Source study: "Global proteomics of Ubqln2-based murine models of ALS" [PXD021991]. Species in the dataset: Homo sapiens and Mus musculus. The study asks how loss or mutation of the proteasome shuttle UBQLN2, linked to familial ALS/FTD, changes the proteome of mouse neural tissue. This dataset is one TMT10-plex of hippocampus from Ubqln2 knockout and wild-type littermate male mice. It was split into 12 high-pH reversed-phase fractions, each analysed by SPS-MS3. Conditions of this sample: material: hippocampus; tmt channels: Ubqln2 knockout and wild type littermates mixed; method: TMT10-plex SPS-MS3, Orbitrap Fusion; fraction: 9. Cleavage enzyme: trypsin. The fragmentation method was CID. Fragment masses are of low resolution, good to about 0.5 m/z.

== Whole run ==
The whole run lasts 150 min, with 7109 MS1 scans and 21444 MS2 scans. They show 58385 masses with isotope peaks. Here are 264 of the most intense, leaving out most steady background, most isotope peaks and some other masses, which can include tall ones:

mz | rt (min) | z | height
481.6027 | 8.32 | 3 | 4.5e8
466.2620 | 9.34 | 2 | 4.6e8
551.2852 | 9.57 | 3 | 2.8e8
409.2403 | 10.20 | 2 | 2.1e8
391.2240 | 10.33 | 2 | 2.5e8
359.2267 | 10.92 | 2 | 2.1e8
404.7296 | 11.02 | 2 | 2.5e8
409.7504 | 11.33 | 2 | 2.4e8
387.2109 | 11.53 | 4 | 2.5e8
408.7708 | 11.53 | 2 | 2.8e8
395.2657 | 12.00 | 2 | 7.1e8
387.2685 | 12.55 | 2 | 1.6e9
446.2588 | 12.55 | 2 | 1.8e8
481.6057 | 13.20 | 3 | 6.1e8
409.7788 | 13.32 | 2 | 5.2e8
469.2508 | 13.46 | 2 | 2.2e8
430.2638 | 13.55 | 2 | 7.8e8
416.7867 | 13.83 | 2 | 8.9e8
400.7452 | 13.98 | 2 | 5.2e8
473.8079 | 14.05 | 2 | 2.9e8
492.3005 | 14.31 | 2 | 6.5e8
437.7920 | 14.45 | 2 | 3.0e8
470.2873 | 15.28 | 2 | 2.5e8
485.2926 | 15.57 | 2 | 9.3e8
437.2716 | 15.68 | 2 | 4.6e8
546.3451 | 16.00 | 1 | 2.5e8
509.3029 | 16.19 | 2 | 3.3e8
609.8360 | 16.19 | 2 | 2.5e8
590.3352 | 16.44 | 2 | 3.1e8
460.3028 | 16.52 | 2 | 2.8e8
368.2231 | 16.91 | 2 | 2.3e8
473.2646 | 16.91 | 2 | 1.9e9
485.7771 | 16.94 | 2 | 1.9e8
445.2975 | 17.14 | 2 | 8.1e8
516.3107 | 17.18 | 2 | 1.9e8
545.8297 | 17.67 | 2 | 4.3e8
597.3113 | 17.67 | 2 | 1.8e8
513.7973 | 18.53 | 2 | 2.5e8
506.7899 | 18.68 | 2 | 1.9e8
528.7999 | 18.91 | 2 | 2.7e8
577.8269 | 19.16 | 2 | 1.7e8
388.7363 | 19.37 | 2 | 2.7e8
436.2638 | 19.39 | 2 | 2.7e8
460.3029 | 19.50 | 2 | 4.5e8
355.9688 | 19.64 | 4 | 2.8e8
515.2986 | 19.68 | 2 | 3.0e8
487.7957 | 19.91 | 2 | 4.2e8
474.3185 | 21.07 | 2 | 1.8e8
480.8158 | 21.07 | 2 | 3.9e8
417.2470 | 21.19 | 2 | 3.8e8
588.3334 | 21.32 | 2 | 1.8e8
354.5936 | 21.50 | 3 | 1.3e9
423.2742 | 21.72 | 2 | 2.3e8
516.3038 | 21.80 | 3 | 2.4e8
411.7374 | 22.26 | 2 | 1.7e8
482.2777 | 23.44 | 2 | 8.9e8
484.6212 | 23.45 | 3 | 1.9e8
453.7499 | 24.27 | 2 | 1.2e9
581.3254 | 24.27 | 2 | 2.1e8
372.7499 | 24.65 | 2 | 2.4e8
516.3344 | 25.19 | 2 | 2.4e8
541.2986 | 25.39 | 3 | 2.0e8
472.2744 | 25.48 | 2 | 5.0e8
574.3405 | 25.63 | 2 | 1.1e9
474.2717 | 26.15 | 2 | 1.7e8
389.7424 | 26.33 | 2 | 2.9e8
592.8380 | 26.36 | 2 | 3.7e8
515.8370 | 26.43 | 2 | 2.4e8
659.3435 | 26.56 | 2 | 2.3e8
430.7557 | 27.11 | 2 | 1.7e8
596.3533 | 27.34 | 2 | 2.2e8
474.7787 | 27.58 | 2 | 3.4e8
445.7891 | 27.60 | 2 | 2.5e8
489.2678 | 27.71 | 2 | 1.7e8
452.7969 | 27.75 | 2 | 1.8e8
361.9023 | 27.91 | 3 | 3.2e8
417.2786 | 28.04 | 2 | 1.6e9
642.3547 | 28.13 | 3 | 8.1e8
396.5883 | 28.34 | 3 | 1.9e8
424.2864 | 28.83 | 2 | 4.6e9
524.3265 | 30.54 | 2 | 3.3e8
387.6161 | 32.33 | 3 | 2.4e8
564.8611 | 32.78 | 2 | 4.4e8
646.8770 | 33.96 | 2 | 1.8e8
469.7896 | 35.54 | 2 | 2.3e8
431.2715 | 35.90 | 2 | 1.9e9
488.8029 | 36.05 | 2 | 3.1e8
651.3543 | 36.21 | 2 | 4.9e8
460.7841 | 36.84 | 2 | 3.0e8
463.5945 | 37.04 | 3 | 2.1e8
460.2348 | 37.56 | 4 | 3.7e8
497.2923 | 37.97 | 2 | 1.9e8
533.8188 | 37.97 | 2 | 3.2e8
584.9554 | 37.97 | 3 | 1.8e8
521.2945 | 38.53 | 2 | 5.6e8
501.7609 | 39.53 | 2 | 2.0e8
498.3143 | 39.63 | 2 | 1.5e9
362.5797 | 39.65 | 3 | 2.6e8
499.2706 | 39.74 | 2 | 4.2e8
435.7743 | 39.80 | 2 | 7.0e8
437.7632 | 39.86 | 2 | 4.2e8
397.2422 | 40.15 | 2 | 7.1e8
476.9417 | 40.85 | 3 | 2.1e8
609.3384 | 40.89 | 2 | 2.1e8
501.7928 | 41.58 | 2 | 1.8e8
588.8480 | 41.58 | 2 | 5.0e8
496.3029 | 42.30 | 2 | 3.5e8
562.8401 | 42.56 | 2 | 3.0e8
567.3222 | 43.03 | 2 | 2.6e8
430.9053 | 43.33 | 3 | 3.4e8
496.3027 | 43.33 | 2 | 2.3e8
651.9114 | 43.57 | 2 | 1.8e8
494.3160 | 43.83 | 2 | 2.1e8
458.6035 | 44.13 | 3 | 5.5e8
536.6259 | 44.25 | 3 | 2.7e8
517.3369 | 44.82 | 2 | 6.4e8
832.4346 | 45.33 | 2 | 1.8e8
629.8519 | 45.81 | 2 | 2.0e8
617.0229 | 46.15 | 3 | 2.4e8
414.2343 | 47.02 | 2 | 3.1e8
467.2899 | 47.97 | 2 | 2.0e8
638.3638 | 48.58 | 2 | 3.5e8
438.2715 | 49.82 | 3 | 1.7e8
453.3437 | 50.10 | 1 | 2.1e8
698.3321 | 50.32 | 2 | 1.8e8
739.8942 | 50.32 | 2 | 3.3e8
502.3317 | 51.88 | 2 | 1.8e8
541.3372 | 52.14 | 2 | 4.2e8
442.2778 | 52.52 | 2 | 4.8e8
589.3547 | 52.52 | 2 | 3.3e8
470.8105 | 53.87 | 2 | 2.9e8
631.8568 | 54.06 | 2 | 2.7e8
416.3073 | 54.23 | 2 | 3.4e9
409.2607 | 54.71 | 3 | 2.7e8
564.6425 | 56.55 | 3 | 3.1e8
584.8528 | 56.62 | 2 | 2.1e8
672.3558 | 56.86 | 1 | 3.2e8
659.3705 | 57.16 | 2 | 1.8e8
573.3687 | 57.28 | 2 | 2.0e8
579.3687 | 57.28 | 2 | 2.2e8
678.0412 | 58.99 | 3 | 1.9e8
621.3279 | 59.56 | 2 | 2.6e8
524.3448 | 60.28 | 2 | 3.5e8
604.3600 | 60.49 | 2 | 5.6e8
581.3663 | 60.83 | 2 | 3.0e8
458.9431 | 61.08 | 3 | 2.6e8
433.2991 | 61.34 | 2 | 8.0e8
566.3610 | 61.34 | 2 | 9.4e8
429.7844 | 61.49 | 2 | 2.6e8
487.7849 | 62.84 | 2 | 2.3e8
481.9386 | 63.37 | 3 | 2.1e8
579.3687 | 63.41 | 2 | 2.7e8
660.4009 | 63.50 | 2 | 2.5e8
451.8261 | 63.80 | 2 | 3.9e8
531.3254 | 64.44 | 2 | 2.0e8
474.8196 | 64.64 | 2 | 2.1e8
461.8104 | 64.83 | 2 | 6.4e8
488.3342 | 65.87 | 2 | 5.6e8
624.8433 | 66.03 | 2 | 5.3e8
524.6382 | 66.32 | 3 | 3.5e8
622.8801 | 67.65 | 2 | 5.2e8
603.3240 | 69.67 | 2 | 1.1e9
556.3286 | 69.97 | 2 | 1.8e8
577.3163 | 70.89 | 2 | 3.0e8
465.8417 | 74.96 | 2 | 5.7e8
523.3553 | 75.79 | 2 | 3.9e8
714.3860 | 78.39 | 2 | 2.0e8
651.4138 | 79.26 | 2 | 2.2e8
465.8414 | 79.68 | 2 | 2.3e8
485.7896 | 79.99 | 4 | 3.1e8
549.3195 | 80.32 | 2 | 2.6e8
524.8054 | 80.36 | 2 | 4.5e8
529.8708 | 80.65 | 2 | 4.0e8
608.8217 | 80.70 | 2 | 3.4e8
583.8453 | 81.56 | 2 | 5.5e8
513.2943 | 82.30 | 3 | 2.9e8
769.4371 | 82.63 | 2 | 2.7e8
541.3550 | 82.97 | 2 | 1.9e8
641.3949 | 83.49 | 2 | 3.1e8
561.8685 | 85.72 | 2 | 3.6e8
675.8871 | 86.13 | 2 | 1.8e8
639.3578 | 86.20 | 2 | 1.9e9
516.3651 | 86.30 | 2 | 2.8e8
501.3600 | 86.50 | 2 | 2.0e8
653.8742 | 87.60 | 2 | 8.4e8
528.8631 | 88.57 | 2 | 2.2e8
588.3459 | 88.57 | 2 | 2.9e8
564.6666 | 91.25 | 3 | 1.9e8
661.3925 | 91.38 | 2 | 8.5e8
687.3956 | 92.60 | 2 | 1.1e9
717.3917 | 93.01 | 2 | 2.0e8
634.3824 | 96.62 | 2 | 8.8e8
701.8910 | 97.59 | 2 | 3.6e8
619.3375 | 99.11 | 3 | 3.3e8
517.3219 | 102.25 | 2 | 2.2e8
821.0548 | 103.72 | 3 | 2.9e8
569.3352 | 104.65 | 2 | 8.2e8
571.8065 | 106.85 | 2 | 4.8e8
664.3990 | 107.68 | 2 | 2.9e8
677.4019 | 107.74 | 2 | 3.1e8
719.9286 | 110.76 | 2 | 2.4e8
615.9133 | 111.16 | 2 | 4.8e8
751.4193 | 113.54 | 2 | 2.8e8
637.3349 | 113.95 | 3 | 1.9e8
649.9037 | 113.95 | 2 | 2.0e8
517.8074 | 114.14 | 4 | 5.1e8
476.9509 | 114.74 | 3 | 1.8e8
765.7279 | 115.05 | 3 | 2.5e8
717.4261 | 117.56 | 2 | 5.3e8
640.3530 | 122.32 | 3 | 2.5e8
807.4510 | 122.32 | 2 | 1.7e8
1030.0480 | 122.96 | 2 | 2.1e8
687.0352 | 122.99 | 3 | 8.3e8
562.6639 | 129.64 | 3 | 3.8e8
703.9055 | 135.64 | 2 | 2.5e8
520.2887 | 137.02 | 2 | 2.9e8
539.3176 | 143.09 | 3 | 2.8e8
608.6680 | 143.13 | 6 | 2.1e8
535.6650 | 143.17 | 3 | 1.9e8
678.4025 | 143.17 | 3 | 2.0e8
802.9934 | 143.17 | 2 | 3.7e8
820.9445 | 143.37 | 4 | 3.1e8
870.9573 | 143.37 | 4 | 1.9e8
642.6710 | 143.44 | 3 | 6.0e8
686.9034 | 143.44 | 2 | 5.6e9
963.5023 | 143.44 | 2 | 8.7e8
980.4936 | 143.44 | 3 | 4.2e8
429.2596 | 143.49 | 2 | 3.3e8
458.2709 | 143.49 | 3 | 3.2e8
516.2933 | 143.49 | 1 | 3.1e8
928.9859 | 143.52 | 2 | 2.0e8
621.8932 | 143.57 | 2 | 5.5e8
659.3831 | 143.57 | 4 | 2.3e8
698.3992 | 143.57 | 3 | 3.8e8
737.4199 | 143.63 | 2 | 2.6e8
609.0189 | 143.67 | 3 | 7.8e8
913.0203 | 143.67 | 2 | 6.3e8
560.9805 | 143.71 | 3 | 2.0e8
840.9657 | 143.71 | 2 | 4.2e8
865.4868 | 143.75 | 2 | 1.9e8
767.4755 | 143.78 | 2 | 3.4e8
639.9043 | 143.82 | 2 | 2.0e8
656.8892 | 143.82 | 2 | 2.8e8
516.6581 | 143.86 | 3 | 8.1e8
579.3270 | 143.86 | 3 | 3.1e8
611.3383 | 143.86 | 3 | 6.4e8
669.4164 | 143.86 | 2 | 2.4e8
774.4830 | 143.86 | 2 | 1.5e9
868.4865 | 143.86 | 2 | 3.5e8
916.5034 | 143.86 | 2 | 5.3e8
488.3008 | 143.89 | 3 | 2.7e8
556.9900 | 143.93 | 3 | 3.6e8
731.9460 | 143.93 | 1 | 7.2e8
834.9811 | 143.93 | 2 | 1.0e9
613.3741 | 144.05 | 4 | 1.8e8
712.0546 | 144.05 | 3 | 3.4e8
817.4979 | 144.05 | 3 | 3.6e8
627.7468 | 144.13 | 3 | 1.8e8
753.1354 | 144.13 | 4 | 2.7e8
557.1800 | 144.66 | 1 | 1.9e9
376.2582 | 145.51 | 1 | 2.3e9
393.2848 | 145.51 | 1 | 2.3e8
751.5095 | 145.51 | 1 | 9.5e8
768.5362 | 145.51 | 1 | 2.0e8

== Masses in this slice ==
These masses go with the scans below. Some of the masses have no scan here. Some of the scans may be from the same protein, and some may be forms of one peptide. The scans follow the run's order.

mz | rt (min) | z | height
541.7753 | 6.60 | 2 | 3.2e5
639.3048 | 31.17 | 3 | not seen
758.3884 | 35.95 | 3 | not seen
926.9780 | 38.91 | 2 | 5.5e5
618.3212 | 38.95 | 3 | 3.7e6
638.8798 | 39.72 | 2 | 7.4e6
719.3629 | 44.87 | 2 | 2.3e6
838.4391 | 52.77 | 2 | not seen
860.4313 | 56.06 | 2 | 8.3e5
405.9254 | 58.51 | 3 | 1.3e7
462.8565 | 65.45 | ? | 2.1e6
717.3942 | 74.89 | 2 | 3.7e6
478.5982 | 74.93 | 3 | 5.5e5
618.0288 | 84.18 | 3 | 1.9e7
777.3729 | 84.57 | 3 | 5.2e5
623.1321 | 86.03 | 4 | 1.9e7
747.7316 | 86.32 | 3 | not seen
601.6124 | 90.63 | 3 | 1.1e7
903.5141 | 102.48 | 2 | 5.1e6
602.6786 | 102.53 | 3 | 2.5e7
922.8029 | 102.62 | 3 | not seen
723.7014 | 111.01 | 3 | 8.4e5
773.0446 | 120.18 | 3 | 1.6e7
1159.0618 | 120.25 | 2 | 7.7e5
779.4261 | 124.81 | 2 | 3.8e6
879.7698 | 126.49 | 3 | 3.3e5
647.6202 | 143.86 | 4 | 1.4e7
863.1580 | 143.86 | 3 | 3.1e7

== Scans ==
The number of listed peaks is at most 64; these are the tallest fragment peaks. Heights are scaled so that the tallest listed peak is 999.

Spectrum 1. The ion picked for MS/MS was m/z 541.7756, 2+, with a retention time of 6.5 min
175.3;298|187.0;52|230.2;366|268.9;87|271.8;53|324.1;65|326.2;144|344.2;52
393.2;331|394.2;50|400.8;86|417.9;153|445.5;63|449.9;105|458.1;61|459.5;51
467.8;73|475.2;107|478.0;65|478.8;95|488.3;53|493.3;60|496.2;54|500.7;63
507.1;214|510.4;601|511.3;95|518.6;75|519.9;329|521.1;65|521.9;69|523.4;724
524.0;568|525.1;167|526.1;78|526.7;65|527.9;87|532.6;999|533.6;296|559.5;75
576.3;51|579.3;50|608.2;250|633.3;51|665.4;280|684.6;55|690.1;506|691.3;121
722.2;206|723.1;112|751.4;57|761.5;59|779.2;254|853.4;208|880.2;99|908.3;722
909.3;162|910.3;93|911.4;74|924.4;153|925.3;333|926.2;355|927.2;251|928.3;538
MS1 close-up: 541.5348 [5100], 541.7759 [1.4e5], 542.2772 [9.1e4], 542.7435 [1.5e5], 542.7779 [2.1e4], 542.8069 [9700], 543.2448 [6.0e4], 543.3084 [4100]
Proposed peptide: (tmt)-YGGTGGGER
Certainty: almost certain, 99%
Peaks accounted for:
532.6: prec-H2O++
908.3: b8
690.1: y8
393.2: b1
665.4: b5
779.2: b7
608.2: b4
507.1: b3
722.2: b6
909.3: b8 iso1
417.9: y4
691.3: y8 iso1
723.1: b6 iso1
475.2: y5
449.9: b2
458.1: y5-NH3
576.3: y6
633.3: y7
394.2: b1 iso1

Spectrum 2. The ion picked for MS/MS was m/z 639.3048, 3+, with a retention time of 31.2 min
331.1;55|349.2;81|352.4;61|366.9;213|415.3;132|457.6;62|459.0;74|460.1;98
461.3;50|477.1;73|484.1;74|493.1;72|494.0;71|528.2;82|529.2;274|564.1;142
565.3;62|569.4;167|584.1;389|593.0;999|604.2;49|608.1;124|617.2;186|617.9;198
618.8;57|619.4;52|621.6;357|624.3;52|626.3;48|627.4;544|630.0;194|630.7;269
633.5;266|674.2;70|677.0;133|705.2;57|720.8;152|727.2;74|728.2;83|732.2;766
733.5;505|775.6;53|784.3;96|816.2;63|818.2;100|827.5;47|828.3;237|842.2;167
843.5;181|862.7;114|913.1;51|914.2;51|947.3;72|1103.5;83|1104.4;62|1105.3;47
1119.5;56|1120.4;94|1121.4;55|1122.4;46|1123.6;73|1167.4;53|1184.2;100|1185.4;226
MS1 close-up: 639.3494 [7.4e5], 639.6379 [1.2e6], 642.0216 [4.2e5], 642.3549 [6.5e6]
Proposed peptide: (tmt)-GQPGYPSSADYSQSSR
Certainty: almost certain, 99%
Peaks accounted for:
593.0: y11++
732.2: b5
633.5: prec-H2O+++
828.3: b14++
569.4: b4
842.2: y7
564.1: y5
677.0: b11++
415.3: b2 or b6++
1184.2: y11
460.1: y4-NH3
784.3: b13++
349.2: y3
727.2: y6
484.1: a3
477.1: y4
674.2: y12++
331.1: y3-H2O
1167.4: y11-NH3
913.1: y8

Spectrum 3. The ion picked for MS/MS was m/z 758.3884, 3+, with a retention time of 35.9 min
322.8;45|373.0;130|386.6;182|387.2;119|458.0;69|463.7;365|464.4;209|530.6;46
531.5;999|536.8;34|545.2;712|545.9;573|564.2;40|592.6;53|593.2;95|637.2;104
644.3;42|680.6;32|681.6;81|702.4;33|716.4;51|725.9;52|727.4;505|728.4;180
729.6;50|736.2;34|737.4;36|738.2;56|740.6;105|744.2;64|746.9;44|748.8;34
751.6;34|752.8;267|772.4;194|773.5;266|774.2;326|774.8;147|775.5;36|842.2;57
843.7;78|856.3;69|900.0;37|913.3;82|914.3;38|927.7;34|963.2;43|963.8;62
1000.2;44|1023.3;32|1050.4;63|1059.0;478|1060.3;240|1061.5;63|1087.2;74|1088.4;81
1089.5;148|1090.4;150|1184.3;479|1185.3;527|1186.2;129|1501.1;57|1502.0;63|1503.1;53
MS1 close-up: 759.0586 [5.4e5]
Compared with scan 2, this peptide measures about 357.25 Da heavier. Shared peaks include that scan's y5, y6, y7, y8, y11 and y11++. Moved by the same mass, divided by the ion's charge: scan 2's b5 to 1089.5 (b6 here), b13++ to 963.2 (b14++ here).
Proposed peptide: (tmt)-K(tmt)GQPGYPSSADYSQSSR
Certainty: almost certain, 99%
Peaks accounted for:
545.2: b6++
727.4: y6
1184.3: y11
463.7: b5++
774.2: b11++
772.4: b3
386.6: b3++
728.4: y6 iso1
1089.5: b6
637.2: b8++
593.2: y11++
913.3: y8
843.7: y16++
1087.2: y10
842.2: y7
716.4: b10++
322.8: b2++
1000.2: y9
963.2: b14++
644.3: b2
564.2: y5
914.3: y8 iso1

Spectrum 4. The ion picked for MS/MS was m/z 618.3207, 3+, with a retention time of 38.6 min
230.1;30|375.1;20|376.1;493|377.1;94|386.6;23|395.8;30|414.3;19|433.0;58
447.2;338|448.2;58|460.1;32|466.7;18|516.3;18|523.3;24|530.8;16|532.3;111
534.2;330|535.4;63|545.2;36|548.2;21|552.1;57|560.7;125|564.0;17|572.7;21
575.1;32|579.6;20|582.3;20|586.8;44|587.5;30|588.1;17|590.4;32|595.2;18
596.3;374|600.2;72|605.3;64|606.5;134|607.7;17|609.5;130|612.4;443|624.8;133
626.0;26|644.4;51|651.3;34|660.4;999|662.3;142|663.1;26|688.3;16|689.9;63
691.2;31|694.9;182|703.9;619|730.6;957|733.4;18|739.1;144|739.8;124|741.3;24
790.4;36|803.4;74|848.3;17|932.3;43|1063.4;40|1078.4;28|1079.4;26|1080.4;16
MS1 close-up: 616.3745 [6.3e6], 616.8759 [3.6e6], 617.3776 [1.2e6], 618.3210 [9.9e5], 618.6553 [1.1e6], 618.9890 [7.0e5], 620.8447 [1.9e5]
Proposed peptide: (tmt)-TETEAGNMGAGASAK(tmt)
Certainty: almost certain, 99%
Peaks accounted for:
660.4: b12++
703.9: b13++
376.1: y1
612.4: prec-H2O+++
596.3: b10++
447.2: y2
534.2: y3
694.9: b13-H2O++
739.1: b14++
662.3: y5
624.8: b11++
560.7: b9++
532.3: b8++
377.1: y1 iso1
605.3: y4
535.4: y3 iso1
448.2: y2 iso1
932.3: b7
1063.4: b8
790.4: y7
651.3: b12-H2O++
460.1: b2
395.8: y7++
663.1: y5 iso1
523.3: b8-H2O++
386.6: y7-H2O++

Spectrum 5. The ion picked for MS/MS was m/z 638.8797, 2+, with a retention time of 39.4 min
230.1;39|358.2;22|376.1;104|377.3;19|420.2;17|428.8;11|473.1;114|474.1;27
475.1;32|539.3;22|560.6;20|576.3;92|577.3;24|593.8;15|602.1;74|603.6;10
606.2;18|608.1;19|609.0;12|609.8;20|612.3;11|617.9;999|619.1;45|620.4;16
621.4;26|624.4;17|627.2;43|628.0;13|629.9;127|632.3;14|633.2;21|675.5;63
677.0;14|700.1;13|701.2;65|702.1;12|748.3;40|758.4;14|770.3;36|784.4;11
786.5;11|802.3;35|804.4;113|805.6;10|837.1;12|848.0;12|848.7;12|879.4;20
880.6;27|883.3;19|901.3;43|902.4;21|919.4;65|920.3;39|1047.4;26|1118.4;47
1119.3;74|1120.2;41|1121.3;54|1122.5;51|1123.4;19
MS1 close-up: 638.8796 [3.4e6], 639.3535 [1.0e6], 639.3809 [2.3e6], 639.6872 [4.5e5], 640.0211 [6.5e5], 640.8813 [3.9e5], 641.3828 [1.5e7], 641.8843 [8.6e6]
Proposed peptide: (tmt)-QDEVTVK(tmt)
Certainty: almost certain, 98%
Peaks accounted for:
629.9: prec-H2O++
473.1: b2
804.4: y5
376.1: y1
576.3: y3
602.1: b3
701.2: b4
919.4: y6
675.5: y4
920.3: y6 iso1
802.3: b5
475.1: y2
474.1: b2 iso1
577.3: y3 iso1
377.3: y1 iso1
702.1: b4 iso1

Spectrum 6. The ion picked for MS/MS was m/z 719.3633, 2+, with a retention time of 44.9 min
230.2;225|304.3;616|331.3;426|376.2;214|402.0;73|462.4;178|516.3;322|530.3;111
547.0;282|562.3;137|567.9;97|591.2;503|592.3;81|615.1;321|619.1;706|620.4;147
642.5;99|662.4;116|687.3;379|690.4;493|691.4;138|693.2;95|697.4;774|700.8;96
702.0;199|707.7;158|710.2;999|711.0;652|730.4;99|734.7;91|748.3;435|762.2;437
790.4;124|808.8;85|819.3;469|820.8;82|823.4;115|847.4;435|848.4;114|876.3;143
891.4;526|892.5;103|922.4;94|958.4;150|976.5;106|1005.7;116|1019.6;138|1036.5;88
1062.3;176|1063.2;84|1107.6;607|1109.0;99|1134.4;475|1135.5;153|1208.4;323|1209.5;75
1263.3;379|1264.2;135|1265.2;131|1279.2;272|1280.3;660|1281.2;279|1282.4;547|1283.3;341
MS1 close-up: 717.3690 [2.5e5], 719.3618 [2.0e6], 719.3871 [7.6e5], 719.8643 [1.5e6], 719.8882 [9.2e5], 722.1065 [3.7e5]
Proposed peptide: (tmt)-TANVFENEER
Certainty: almost certain, 99%
Peaks accounted for:
710.2: prec-H2O++
304.3: y2
1107.6: y9
891.4: b6
1134.4: b8
762.2: b5
331.3: b1
516.3: b3
615.1: b4
547.0: y4
1135.5: b8 iso1
823.4: y6
892.5: b6 iso1
922.4: y7
1036.5: y8
402.0: b2

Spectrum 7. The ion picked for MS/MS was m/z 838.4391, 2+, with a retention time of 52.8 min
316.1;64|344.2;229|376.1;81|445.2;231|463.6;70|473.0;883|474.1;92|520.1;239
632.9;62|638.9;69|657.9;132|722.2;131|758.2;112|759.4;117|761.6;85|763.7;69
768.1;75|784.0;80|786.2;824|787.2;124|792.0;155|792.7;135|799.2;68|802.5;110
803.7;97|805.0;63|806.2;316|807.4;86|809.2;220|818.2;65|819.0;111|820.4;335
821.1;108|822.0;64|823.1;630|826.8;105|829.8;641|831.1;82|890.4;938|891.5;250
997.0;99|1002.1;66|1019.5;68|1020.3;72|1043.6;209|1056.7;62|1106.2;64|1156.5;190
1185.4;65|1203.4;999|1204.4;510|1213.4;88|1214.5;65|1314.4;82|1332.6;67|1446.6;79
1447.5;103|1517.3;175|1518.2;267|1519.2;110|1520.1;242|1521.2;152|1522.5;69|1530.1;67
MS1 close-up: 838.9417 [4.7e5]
Proposed peptide: (tmt)-NEPSEPC(cam)IGSK(tmt)
Certainty: almost certain, 99%
Peaks accounted for:
1203.4: y9
890.4: y6
473.0: b2
786.2: b5
829.8: prec-H2O++
1204.4: y9 iso1
891.5: y6 iso1
520.1: y3
445.2: a2 or y2-H2O
344.2: b1
1156.5: b8
657.9: y10-H2O++
787.2: b5 iso1
474.1: b2 iso1
1213.4: b9
1314.4: y10-H2O
376.1: y1
768.1: b5-H2O
1019.5: y7
1332.6: y10
1214.5: b9 iso1
316.1: a1
1106.2: y8

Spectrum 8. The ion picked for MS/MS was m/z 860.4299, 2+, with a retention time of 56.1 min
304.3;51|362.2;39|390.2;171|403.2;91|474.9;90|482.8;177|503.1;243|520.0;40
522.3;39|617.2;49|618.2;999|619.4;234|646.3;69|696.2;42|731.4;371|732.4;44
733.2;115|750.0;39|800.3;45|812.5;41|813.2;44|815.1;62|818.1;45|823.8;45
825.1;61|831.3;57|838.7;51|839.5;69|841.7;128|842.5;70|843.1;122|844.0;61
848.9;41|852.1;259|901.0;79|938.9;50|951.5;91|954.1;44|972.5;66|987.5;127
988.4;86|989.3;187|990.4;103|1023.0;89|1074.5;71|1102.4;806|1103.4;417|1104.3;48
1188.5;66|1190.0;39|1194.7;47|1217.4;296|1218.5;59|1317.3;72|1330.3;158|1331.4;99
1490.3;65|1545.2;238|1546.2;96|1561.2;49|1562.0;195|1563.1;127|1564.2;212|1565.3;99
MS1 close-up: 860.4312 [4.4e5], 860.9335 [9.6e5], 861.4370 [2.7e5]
Proposed peptide: (tmt)-C(cam)IDIQQSNEVER
Certainty: almost certain, 99%
Peaks accounted for:
618.2: b3
1102.4: y9
1103.4: y9 iso1
731.4: b4
1217.4: y10
503.1: b2
619.4: b3 iso1
989.3: y8
390.2: b1
1330.3: y11
987.5: b6
733.2: y6
990.4: y8 iso1
1331.4: y11 iso1
403.2: y3
988.4: b6 iso1
1317.3: b9
1074.5: b7
842.5: b5-NH3
646.3: y5
1188.5: b8
972.5: y8-NH3
1218.5: y10 iso1
831.3: a5
732.4: b4 iso1
362.2: a1

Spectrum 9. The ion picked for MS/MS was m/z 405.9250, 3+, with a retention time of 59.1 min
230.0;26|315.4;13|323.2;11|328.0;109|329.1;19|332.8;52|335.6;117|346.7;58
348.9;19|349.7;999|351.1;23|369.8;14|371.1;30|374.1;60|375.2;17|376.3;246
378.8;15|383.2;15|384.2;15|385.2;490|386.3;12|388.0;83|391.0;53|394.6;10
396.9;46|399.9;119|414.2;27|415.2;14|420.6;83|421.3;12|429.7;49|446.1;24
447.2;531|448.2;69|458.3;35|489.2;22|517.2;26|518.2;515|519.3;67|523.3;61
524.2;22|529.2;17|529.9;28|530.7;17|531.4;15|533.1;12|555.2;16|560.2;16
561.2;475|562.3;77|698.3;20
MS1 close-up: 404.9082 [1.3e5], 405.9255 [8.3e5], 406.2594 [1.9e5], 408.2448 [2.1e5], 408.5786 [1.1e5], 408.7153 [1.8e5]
Proposed peptide: (tmt)-ALFHAAK(tmt)
Certainty: almost certain, 99%
Peaks accounted for:
349.7: b4++
447.2: y2
518.2: y3
385.2: b5++
561.2: b3
376.3: y1
399.9: prec-H2O+++
328.0: y4++
420.6: b6++
562.3: b3 iso1
448.2: y2 iso1
519.3: y3 iso1
458.3: y6++
414.2: b2

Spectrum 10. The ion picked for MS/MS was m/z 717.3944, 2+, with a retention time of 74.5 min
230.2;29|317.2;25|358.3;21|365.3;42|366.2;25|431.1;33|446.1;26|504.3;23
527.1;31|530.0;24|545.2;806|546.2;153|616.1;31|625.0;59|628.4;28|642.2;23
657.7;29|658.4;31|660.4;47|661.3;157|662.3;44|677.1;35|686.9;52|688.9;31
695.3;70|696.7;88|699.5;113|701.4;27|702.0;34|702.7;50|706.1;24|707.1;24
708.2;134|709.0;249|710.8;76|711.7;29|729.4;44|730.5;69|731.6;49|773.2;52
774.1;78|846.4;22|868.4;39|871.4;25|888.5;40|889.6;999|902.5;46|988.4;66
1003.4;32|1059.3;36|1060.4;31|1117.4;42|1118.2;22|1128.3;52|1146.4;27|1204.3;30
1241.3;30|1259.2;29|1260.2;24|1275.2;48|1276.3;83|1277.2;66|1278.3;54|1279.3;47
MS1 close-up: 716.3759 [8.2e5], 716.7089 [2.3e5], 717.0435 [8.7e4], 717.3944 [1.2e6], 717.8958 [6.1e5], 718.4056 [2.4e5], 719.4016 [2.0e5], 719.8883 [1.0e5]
Proposed peptide: (tmt)-SNTEIDVASLR
Certainty: almost certain, 99%
Peaks accounted for:
889.6: b6
545.2: y5
661.3: b4
546.2: y5 iso1
708.2: prec-H2O++
988.4: b7
773.2: y7
660.4: y6
902.5: y8
662.3: b4 iso1
1117.4: y10
431.1: b2
1003.4: y9
527.1: y5-H2O
1146.4: b9
446.1: y4
871.4: b6-H2O
317.2: b1
642.2: y6-H2O
504.3: a3

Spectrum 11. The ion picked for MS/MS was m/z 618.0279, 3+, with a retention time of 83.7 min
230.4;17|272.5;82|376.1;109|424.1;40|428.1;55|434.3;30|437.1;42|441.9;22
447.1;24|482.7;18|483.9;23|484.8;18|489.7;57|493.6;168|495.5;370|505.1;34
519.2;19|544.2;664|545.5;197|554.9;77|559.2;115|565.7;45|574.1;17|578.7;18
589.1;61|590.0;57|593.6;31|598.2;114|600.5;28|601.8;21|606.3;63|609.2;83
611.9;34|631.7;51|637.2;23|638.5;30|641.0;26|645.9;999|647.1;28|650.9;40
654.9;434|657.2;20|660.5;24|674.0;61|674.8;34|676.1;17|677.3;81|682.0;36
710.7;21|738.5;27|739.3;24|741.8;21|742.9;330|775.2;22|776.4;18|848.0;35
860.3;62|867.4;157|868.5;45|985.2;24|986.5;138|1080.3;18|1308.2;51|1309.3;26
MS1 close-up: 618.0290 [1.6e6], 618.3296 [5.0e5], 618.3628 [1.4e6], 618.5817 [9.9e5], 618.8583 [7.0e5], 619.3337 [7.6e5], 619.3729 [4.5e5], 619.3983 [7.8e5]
Proposed peptide: (tmt)-GPQGLGQPSGSLPAK(tmt)
Certainty: almost certain, 99%
Peaks accounted for:
645.9: b12-H2O++
544.2: y3
654.9: b12++
545.5: b10-H2O++
493.6: y8++
867.4: b7
598.2: b11++
376.1: y1
272.5: y3++
554.9: b10++
868.5: b7 iso1
434.3: b7++
447.1: y2
657.2: y4

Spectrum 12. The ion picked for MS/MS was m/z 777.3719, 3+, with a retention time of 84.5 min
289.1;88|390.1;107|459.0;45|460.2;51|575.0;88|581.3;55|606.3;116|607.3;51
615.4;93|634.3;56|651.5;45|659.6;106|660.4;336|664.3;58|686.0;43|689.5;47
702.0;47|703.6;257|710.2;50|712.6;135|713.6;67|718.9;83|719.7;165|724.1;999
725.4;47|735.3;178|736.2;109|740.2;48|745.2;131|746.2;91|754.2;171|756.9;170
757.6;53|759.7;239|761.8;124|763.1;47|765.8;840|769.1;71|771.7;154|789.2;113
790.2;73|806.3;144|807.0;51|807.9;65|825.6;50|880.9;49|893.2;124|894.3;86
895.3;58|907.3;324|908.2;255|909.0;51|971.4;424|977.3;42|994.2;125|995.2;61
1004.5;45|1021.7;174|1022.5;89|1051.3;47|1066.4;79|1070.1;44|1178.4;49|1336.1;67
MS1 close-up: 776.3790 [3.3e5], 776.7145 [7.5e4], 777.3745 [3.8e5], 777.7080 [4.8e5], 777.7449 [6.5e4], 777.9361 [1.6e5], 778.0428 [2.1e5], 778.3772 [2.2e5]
Proposed peptide: (tmt)-QTFGPFPSSSATSAC(cam)NATNR
Certainty: almost certain, 99%
Peaks accounted for:
971.4: b17++
907.3: b6
735.3: y6
1021.7: b18++
719.7: b12++
806.3: y7
712.6: y14++
994.2: y9
893.2: y8
606.3: b3
789.2: y7-NH3 or b14-H2O++
736.2: y6 iso1
390.1: y3
289.1: y2
575.0: y5
894.3: y8 iso1
995.2: y9 iso1
607.3: b3 iso1
710.2: b12-H2O++
1178.4: b9
459.0: b2
1004.5: b7
977.3: y9-NH3

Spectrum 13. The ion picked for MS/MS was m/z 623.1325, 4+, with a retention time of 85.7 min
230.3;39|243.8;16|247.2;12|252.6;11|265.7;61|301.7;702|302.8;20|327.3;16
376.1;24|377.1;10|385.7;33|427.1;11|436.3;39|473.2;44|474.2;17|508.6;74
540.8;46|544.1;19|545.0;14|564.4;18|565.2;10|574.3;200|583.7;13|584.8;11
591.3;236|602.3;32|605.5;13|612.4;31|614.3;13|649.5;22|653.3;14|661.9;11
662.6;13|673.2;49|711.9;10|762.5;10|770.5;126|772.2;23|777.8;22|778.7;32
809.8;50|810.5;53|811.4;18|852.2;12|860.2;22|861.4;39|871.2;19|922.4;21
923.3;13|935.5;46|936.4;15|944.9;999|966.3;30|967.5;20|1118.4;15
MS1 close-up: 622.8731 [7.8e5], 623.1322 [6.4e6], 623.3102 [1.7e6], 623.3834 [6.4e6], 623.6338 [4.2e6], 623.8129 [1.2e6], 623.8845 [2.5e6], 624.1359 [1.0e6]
Proposed peptide: (tmt)-RTDPATPVVK(tmt)PVPEAPK(tmt)
Certainty: almost certain, 99%
Peaks accounted for:
944.9: y14++
301.7: b3++
770.5: y5 or b5
809.8: y11++
673.2: y4
935.5: y14-H2O++
473.2: y2
602.3: b3
966.3: y7
376.1: y1
967.5: y7 iso1
474.2: y2 iso1

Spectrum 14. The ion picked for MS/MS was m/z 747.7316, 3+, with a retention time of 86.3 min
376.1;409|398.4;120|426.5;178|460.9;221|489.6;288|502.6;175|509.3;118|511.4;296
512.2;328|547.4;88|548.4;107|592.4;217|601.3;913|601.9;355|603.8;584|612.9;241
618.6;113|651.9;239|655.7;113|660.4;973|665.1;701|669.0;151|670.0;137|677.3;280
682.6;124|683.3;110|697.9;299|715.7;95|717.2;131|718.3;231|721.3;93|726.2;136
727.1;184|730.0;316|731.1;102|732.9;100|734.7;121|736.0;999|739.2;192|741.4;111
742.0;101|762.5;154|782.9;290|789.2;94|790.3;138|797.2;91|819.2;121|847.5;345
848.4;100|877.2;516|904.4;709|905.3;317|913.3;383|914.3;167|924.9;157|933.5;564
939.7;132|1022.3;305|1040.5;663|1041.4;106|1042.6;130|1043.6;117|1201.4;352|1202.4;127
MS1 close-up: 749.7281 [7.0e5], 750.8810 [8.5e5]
Proposed peptide: (tmt)-HLEDAGSTPSIGENDLK(tmt)
Certainty: almost certain, 99%
Peaks accounted for:
660.4: b11-H2O++
601.3: y9++
904.4: y6
1040.5: b8
933.5: b16++
877.2: b15++
376.1: y1
1201.4: y9
847.5: y5
905.3: y6 iso1
697.9: b12++
612.9: b10++
651.9: y10++
718.3: y4
762.5: b13++
1202.4: y9 iso1
819.2: b14++
398.4: b5++
509.3: y7++
1041.4: b8 iso1
742.0: prec-H2O+++
848.4: y5 iso1

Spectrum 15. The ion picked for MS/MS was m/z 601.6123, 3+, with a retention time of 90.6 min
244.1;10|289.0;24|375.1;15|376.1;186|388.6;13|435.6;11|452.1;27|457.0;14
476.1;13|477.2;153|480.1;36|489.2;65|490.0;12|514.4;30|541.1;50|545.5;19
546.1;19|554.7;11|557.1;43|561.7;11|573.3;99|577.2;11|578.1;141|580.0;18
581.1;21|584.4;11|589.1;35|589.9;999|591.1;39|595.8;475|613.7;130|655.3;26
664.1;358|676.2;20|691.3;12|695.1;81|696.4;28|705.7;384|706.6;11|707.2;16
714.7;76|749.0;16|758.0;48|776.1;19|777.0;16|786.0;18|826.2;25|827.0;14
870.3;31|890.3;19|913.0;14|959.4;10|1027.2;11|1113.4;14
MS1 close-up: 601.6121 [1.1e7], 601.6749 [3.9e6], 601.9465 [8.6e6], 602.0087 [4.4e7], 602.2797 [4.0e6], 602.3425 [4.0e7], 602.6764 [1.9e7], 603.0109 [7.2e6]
Proposed peptide: (tmt)-MC(cam)AALNSMDQYGGR
Certainty: almost certain, 99%
Peaks accounted for:
595.8: prec-H2O+++
695.1: y6
489.2: b7++
758.0: b11++
480.1: b7-H2O++
514.4: y9++
452.1: y4
826.2: y7
289.0: y3

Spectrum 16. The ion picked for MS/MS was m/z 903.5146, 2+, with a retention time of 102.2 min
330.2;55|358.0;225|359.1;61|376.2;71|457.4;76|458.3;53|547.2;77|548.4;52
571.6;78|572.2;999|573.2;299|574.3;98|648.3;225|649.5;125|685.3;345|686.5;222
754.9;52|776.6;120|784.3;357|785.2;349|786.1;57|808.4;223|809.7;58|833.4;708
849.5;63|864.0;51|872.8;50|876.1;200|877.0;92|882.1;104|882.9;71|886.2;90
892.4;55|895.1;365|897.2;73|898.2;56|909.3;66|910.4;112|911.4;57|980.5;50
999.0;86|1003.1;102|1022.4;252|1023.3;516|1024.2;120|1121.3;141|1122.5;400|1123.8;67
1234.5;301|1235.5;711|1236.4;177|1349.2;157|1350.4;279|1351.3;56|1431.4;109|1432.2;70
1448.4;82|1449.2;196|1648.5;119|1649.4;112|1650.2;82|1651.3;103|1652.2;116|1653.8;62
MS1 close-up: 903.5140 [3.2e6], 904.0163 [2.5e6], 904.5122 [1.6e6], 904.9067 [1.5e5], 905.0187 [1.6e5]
Proposed peptide: (tmt)-QVDIVITC(cam)TGNK(tmt)
Certainty: almost certain, 99%
Peaks accounted for:
572.2: b3
784.3: b5
685.3: b4
1234.5: y9
573.2: b3 iso1
1022.4: y7
358.0: b1
648.3: y4
808.4: y5
1121.3: y8
649.5: y4 iso1
1448.4: y11
547.2: y3
457.4: b2
897.2: b6
376.2: y1
909.3: y6
330.2: a1
892.4: y6-NH3
980.5: b7-H2O

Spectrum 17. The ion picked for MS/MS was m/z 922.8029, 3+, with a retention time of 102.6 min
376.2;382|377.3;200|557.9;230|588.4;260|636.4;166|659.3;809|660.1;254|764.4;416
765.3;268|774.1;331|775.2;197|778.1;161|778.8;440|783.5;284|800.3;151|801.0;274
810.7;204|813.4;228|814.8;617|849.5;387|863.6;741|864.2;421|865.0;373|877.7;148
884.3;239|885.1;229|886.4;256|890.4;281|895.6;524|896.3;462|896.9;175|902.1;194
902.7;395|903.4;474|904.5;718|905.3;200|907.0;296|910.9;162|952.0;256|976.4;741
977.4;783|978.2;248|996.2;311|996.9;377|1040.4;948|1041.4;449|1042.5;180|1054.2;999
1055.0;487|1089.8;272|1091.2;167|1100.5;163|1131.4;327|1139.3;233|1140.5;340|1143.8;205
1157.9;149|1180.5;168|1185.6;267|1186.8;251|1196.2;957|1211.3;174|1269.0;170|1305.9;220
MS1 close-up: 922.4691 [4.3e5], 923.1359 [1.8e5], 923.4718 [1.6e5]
Proposed peptide: (tmt)-FQMQVLPQC(cam)GHAVHEDAPDK(tmt) picked at isotope +1
Certainty: more likely than not, 75%
Other possibilities: (tmt)-FQMQ(deam)VLPQC(cam)GHAVHEDAPDK(tmt) (less likely, 20%)
Either deamidation, or the instrument picked a heavier isotope.
Peaks accounted for, taking the likeliest candidate:
1054.2: b16++
1040.4: y7
659.3: y4
976.4: b6
863.6: b13++
895.6: y14++
903.4: y6
1041.4: y7 iso1
778.8: b11++
764.4: b4
376.2: y1
996.9: b15++
774.1: y5
1131.4: y18++
1089.8: b17++
765.3: b4 iso1
588.4: y3
952.0: y15++
886.4: y6-NH3 or y14-H2O++
660.1: y4 iso1
1139.3: y8
775.2: y5 iso1
636.4: b3

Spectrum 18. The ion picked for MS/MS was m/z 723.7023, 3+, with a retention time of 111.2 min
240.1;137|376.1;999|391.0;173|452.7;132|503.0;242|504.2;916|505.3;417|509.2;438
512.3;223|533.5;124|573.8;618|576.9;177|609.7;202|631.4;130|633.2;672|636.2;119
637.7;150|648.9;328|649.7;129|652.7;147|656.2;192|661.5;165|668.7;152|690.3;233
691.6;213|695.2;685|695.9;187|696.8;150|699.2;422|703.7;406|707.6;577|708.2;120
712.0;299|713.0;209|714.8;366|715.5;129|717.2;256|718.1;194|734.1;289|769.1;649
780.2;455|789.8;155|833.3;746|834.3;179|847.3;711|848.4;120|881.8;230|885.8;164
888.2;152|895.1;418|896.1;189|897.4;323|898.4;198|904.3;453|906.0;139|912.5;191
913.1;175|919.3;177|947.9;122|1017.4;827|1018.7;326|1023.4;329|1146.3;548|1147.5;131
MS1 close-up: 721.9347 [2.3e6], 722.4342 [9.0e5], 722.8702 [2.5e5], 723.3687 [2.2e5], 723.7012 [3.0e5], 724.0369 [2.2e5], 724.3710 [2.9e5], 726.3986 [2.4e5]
Proposed peptide: (tmt)-C(cam)TDQLGLEQDFEQK(tmt)
Certainty: almost certain, 99%
Peaks accounted for:
376.1: y1
504.2: y2
1017.4: b7
833.3: b12++
847.3: b5
695.2: b10++
633.2: y3
769.1: b11++
573.8: b8++
1146.3: b8
780.2: y4
904.3: b6
509.2: b7++
895.1: y5
505.3: y2 iso1
1023.4: y6
897.4: b13++
734.1: b4
512.3: y6++
896.1: y5 iso1
576.9: y7++
637.7: b9++
1147.5: b8 iso1
848.4: b5 iso1

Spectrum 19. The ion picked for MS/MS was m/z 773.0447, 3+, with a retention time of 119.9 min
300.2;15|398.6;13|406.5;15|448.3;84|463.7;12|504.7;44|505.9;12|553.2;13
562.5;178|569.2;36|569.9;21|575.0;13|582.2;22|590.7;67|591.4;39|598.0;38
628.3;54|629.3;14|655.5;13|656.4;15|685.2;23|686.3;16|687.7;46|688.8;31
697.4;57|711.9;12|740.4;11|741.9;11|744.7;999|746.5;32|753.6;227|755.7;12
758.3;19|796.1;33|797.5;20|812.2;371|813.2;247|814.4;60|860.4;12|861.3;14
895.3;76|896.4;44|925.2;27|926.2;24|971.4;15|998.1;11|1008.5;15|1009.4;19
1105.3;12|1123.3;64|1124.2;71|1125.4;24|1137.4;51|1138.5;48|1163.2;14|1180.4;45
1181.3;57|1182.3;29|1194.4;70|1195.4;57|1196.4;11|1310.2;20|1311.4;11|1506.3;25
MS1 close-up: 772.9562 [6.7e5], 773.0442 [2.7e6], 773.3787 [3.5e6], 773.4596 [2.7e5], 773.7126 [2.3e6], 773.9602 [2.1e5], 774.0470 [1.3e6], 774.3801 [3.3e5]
Proposed peptide: (tmt)-DPGEPAVLEGPTLPC(cam)C(cam)YGR
Certainty: highly likely, 90%
Peaks accounted for:
744.7: b13-H2O++
812.2: y6
813.2: y6 iso1
753.6: b13++
562.5: y9++
448.3: b7++
895.3: b7
1194.4: b10
590.7: y10++
1123.3: y9
1195.4: b10 iso1
628.3: b4
1137.4: b9
687.7: b12-H2O++
1180.4: y10
896.4: b7 iso1
598.0: b10++
569.2: b9++
796.1: b6
925.2: y7
629.3: b4 iso1

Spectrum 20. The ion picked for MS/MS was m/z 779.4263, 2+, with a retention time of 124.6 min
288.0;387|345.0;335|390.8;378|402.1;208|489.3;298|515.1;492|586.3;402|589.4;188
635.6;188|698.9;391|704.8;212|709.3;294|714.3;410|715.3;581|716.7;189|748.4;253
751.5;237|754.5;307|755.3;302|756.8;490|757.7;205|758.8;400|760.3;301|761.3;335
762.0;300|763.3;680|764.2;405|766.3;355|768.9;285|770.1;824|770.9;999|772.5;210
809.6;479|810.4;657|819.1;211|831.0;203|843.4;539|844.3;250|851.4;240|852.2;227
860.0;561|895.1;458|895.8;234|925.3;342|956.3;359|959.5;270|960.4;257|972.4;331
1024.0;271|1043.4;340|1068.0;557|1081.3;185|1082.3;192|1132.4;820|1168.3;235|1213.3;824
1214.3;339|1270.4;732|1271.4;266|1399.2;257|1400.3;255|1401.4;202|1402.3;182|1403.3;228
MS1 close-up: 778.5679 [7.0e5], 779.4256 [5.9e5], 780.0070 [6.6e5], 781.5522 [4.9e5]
Proposed peptide: (tmt)-DGLAQELANEIR
Certainty: almost certain, 99%
Peaks accounted for:
1213.3: y11
770.1: prec-H2O++
1270.4: b10
715.3: y6
843.4: b6
515.1: b3
714.3: b5
586.3: b4
288.0: y2
956.3: b7
1043.4: y9
1214.3: y11 iso1
345.0: b1
972.4: y8
1271.4: b10 iso1
402.1: b2

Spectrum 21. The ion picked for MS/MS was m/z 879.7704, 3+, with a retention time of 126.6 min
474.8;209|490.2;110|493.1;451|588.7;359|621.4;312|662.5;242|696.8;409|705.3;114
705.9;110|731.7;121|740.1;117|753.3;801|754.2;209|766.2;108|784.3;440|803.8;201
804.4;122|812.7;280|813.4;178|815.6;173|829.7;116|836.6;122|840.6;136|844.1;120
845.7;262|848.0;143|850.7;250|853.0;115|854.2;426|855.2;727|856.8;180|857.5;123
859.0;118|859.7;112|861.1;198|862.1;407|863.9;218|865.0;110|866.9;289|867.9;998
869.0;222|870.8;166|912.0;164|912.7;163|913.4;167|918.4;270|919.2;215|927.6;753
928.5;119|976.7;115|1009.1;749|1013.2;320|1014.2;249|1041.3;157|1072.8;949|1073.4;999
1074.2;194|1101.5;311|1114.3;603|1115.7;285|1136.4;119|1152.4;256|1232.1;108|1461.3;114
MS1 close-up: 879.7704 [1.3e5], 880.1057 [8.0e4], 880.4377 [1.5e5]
Proposed peptide: (tmt)-LHDGPNDVVFSITTQYQGTC(cam)R
Certainty: almost certain, 99%
Peaks accounted for:
1073.4: b17++
753.3: b12-H2O++
927.6: b15++
1009.1: b16++
1114.3: y9
493.1: y4
784.3: y6
696.8: b11-H2O++
588.7: b9++
1013.2: y8
621.4: y5
1101.5: b18++
918.4: b15-H2O++
1152.4: b19++
1014.2: y8 iso1
662.5: b10++
863.9: b14++
803.8: b13-H2O++
813.4: b13++
731.7: y12++
705.9: b11++
1232.1: b20++

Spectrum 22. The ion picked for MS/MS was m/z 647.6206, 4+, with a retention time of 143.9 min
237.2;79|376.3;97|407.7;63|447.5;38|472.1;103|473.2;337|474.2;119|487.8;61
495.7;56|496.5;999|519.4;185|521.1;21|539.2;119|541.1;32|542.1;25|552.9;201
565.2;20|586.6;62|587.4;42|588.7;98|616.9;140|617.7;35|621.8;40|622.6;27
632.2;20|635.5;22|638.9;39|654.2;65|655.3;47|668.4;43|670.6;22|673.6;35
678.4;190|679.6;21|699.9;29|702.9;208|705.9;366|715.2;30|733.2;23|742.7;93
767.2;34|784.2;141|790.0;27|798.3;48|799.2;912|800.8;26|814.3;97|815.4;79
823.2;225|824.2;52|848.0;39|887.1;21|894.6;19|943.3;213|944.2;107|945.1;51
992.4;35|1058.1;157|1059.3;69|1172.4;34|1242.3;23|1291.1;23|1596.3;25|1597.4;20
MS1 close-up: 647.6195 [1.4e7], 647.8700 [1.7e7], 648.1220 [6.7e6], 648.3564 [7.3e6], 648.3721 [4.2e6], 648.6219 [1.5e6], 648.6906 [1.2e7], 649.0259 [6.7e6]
Proposed peptide: (tmt)-EIWGVEPSDLQIPPPNLPK(tmt)
Certainty: almost certain, 99%
Peaks accounted for:
496.5: y7++
799.2: b12++
473.2: y2
823.2: y13++
943.3: b6
552.9: y8++
678.4: b10++
1058.1: b17++
616.9: y9++
474.2: y2 iso1
944.2: b6 iso1
472.1: b2
376.3: y1
814.3: b5
742.7: b11++
621.8: b9++
673.6: y10++
992.4: b16-H2O++
715.2: b4
790.0: b12-H2O++
1242.3: b9
894.6: y6

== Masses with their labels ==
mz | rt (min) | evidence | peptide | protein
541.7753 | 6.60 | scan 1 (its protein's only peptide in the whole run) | (tmt)-YGGTGGGER | Cacna1b (rests on one peptide)
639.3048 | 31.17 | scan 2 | (tmt)-GQPGYPSSADYSQSSR | Bsn
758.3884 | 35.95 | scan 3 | (tmt)-K(tmt)GQPGYPSSADYSQSSR | Bsn
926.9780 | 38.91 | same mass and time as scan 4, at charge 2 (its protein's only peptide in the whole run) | (tmt)-TETEAGNMGAGASAK(tmt) | Itpk1 (rests on one peptide)
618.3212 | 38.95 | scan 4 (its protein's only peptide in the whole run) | (tmt)-TETEAGNMGAGASAK(tmt) | Itpk1 (rests on one peptide)
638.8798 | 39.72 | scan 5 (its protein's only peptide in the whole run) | (tmt)-QDEVTVK(tmt) | Slc16a7 (rests on one peptide)
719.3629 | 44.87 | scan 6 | (tmt)-TANVFENEER | Napg
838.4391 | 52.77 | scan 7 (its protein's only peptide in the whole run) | (tmt)-NEPSEPC(cam)IGSK(tmt) | Nrbf2 (rests on one peptide)
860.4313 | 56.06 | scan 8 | (tmt)-C(cam)IDIQQSNEVER | Rictor
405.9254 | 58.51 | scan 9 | (tmt)-ALFHAAK(tmt) | Napg
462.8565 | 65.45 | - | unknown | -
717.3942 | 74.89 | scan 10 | (tmt)-SNTEIDVASLR | Ahcyl2
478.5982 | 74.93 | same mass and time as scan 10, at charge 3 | (tmt)-SNTEIDVASLR | Ahcyl2
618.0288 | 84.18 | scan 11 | (tmt)-GPQGLGQPSGSLPAK(tmt) | Bsn
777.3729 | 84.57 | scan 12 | (tmt)-QTFGPFPSSSATSAC(cam)NATNR | Ascc3
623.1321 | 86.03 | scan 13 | (tmt)-RTDPATPVVK(tmt)PVPEAPK(tmt) | Bsn
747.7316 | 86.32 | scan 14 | (tmt)-HLEDAGSTPSIGENDLK(tmt) | Rictor
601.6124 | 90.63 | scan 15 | (tmt)-MC(cam)AALNSMDQYGGR | Bsn
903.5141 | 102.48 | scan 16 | (tmt)-QVDIVITC(cam)TGNK(tmt) | Ahcyl2
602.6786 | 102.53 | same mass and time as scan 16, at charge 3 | (tmt)-QVDIVITC(cam)TGNK(tmt) | Ahcyl2
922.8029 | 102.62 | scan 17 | (tmt)-FQMQVLPQC(cam)GHAVHEDAPDK(tmt) picked at isotope +1 (uncertain) | Ppme1
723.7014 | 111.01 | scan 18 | (tmt)-C(cam)TDQLGLEQDFEQK(tmt) | Arhgap5 (or a close relative)
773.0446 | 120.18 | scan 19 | (tmt)-DPGEPAVLEGPTLPC(cam)C(cam)YGR | Bsn
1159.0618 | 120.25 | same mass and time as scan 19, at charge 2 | (tmt)-DPGEPAVLEGPTLPC(cam)C(cam)YGR | Bsn
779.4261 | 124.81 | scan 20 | (tmt)-DGLAQELANEIR | Arhgap5
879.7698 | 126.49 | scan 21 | (tmt)-LHDGPNDVVFSITTQYQGTC(cam)R | Lpin2
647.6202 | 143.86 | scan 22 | (tmt)-EIWGVEPSDLQIPPPNLPK(tmt) | Pygb
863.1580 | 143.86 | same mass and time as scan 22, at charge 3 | (tmt)-EIWGVEPSDLQIPPPNLPK(tmt) | Pygb

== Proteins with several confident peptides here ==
- Scans 2, 3, 11, 13, 15 and 19: 6 peptides of Protein bassoon (Bsn, O88737). These scans cover residues 556-570, 654-670, 2106-2119, 3278-3296 and 3703-3719 of its 3942 residues.
- Scans 6 and 9: 2 peptides of Gamma-soluble NSF attachment protein (Napg, Q9CWZ7). These scans cover residues 70-76 and 140-149 of its 312 residues.
- Scans 8 and 14: 2 peptides of Rapamycin-insensitive companion of mTOR (Rictor, Q6QI06). These scans cover residues 132-143 and 1167-1183 of its 1708 residues.
- Scans 10 and 16: 2 peptides of Putative adenosylhomocysteinase 3 (Ahcyl2, Q68FL4). These scans cover residues 449-460 and 483-493 of its 613 residues.
- Scans 18 and 20: 2 peptides of Rho GTPase-activating protein 5 (Arhgap5, P97393). These scans cover residues 134-147 and 604-615 of its 1503 residues. 1 of the peptides could also come from a close relative.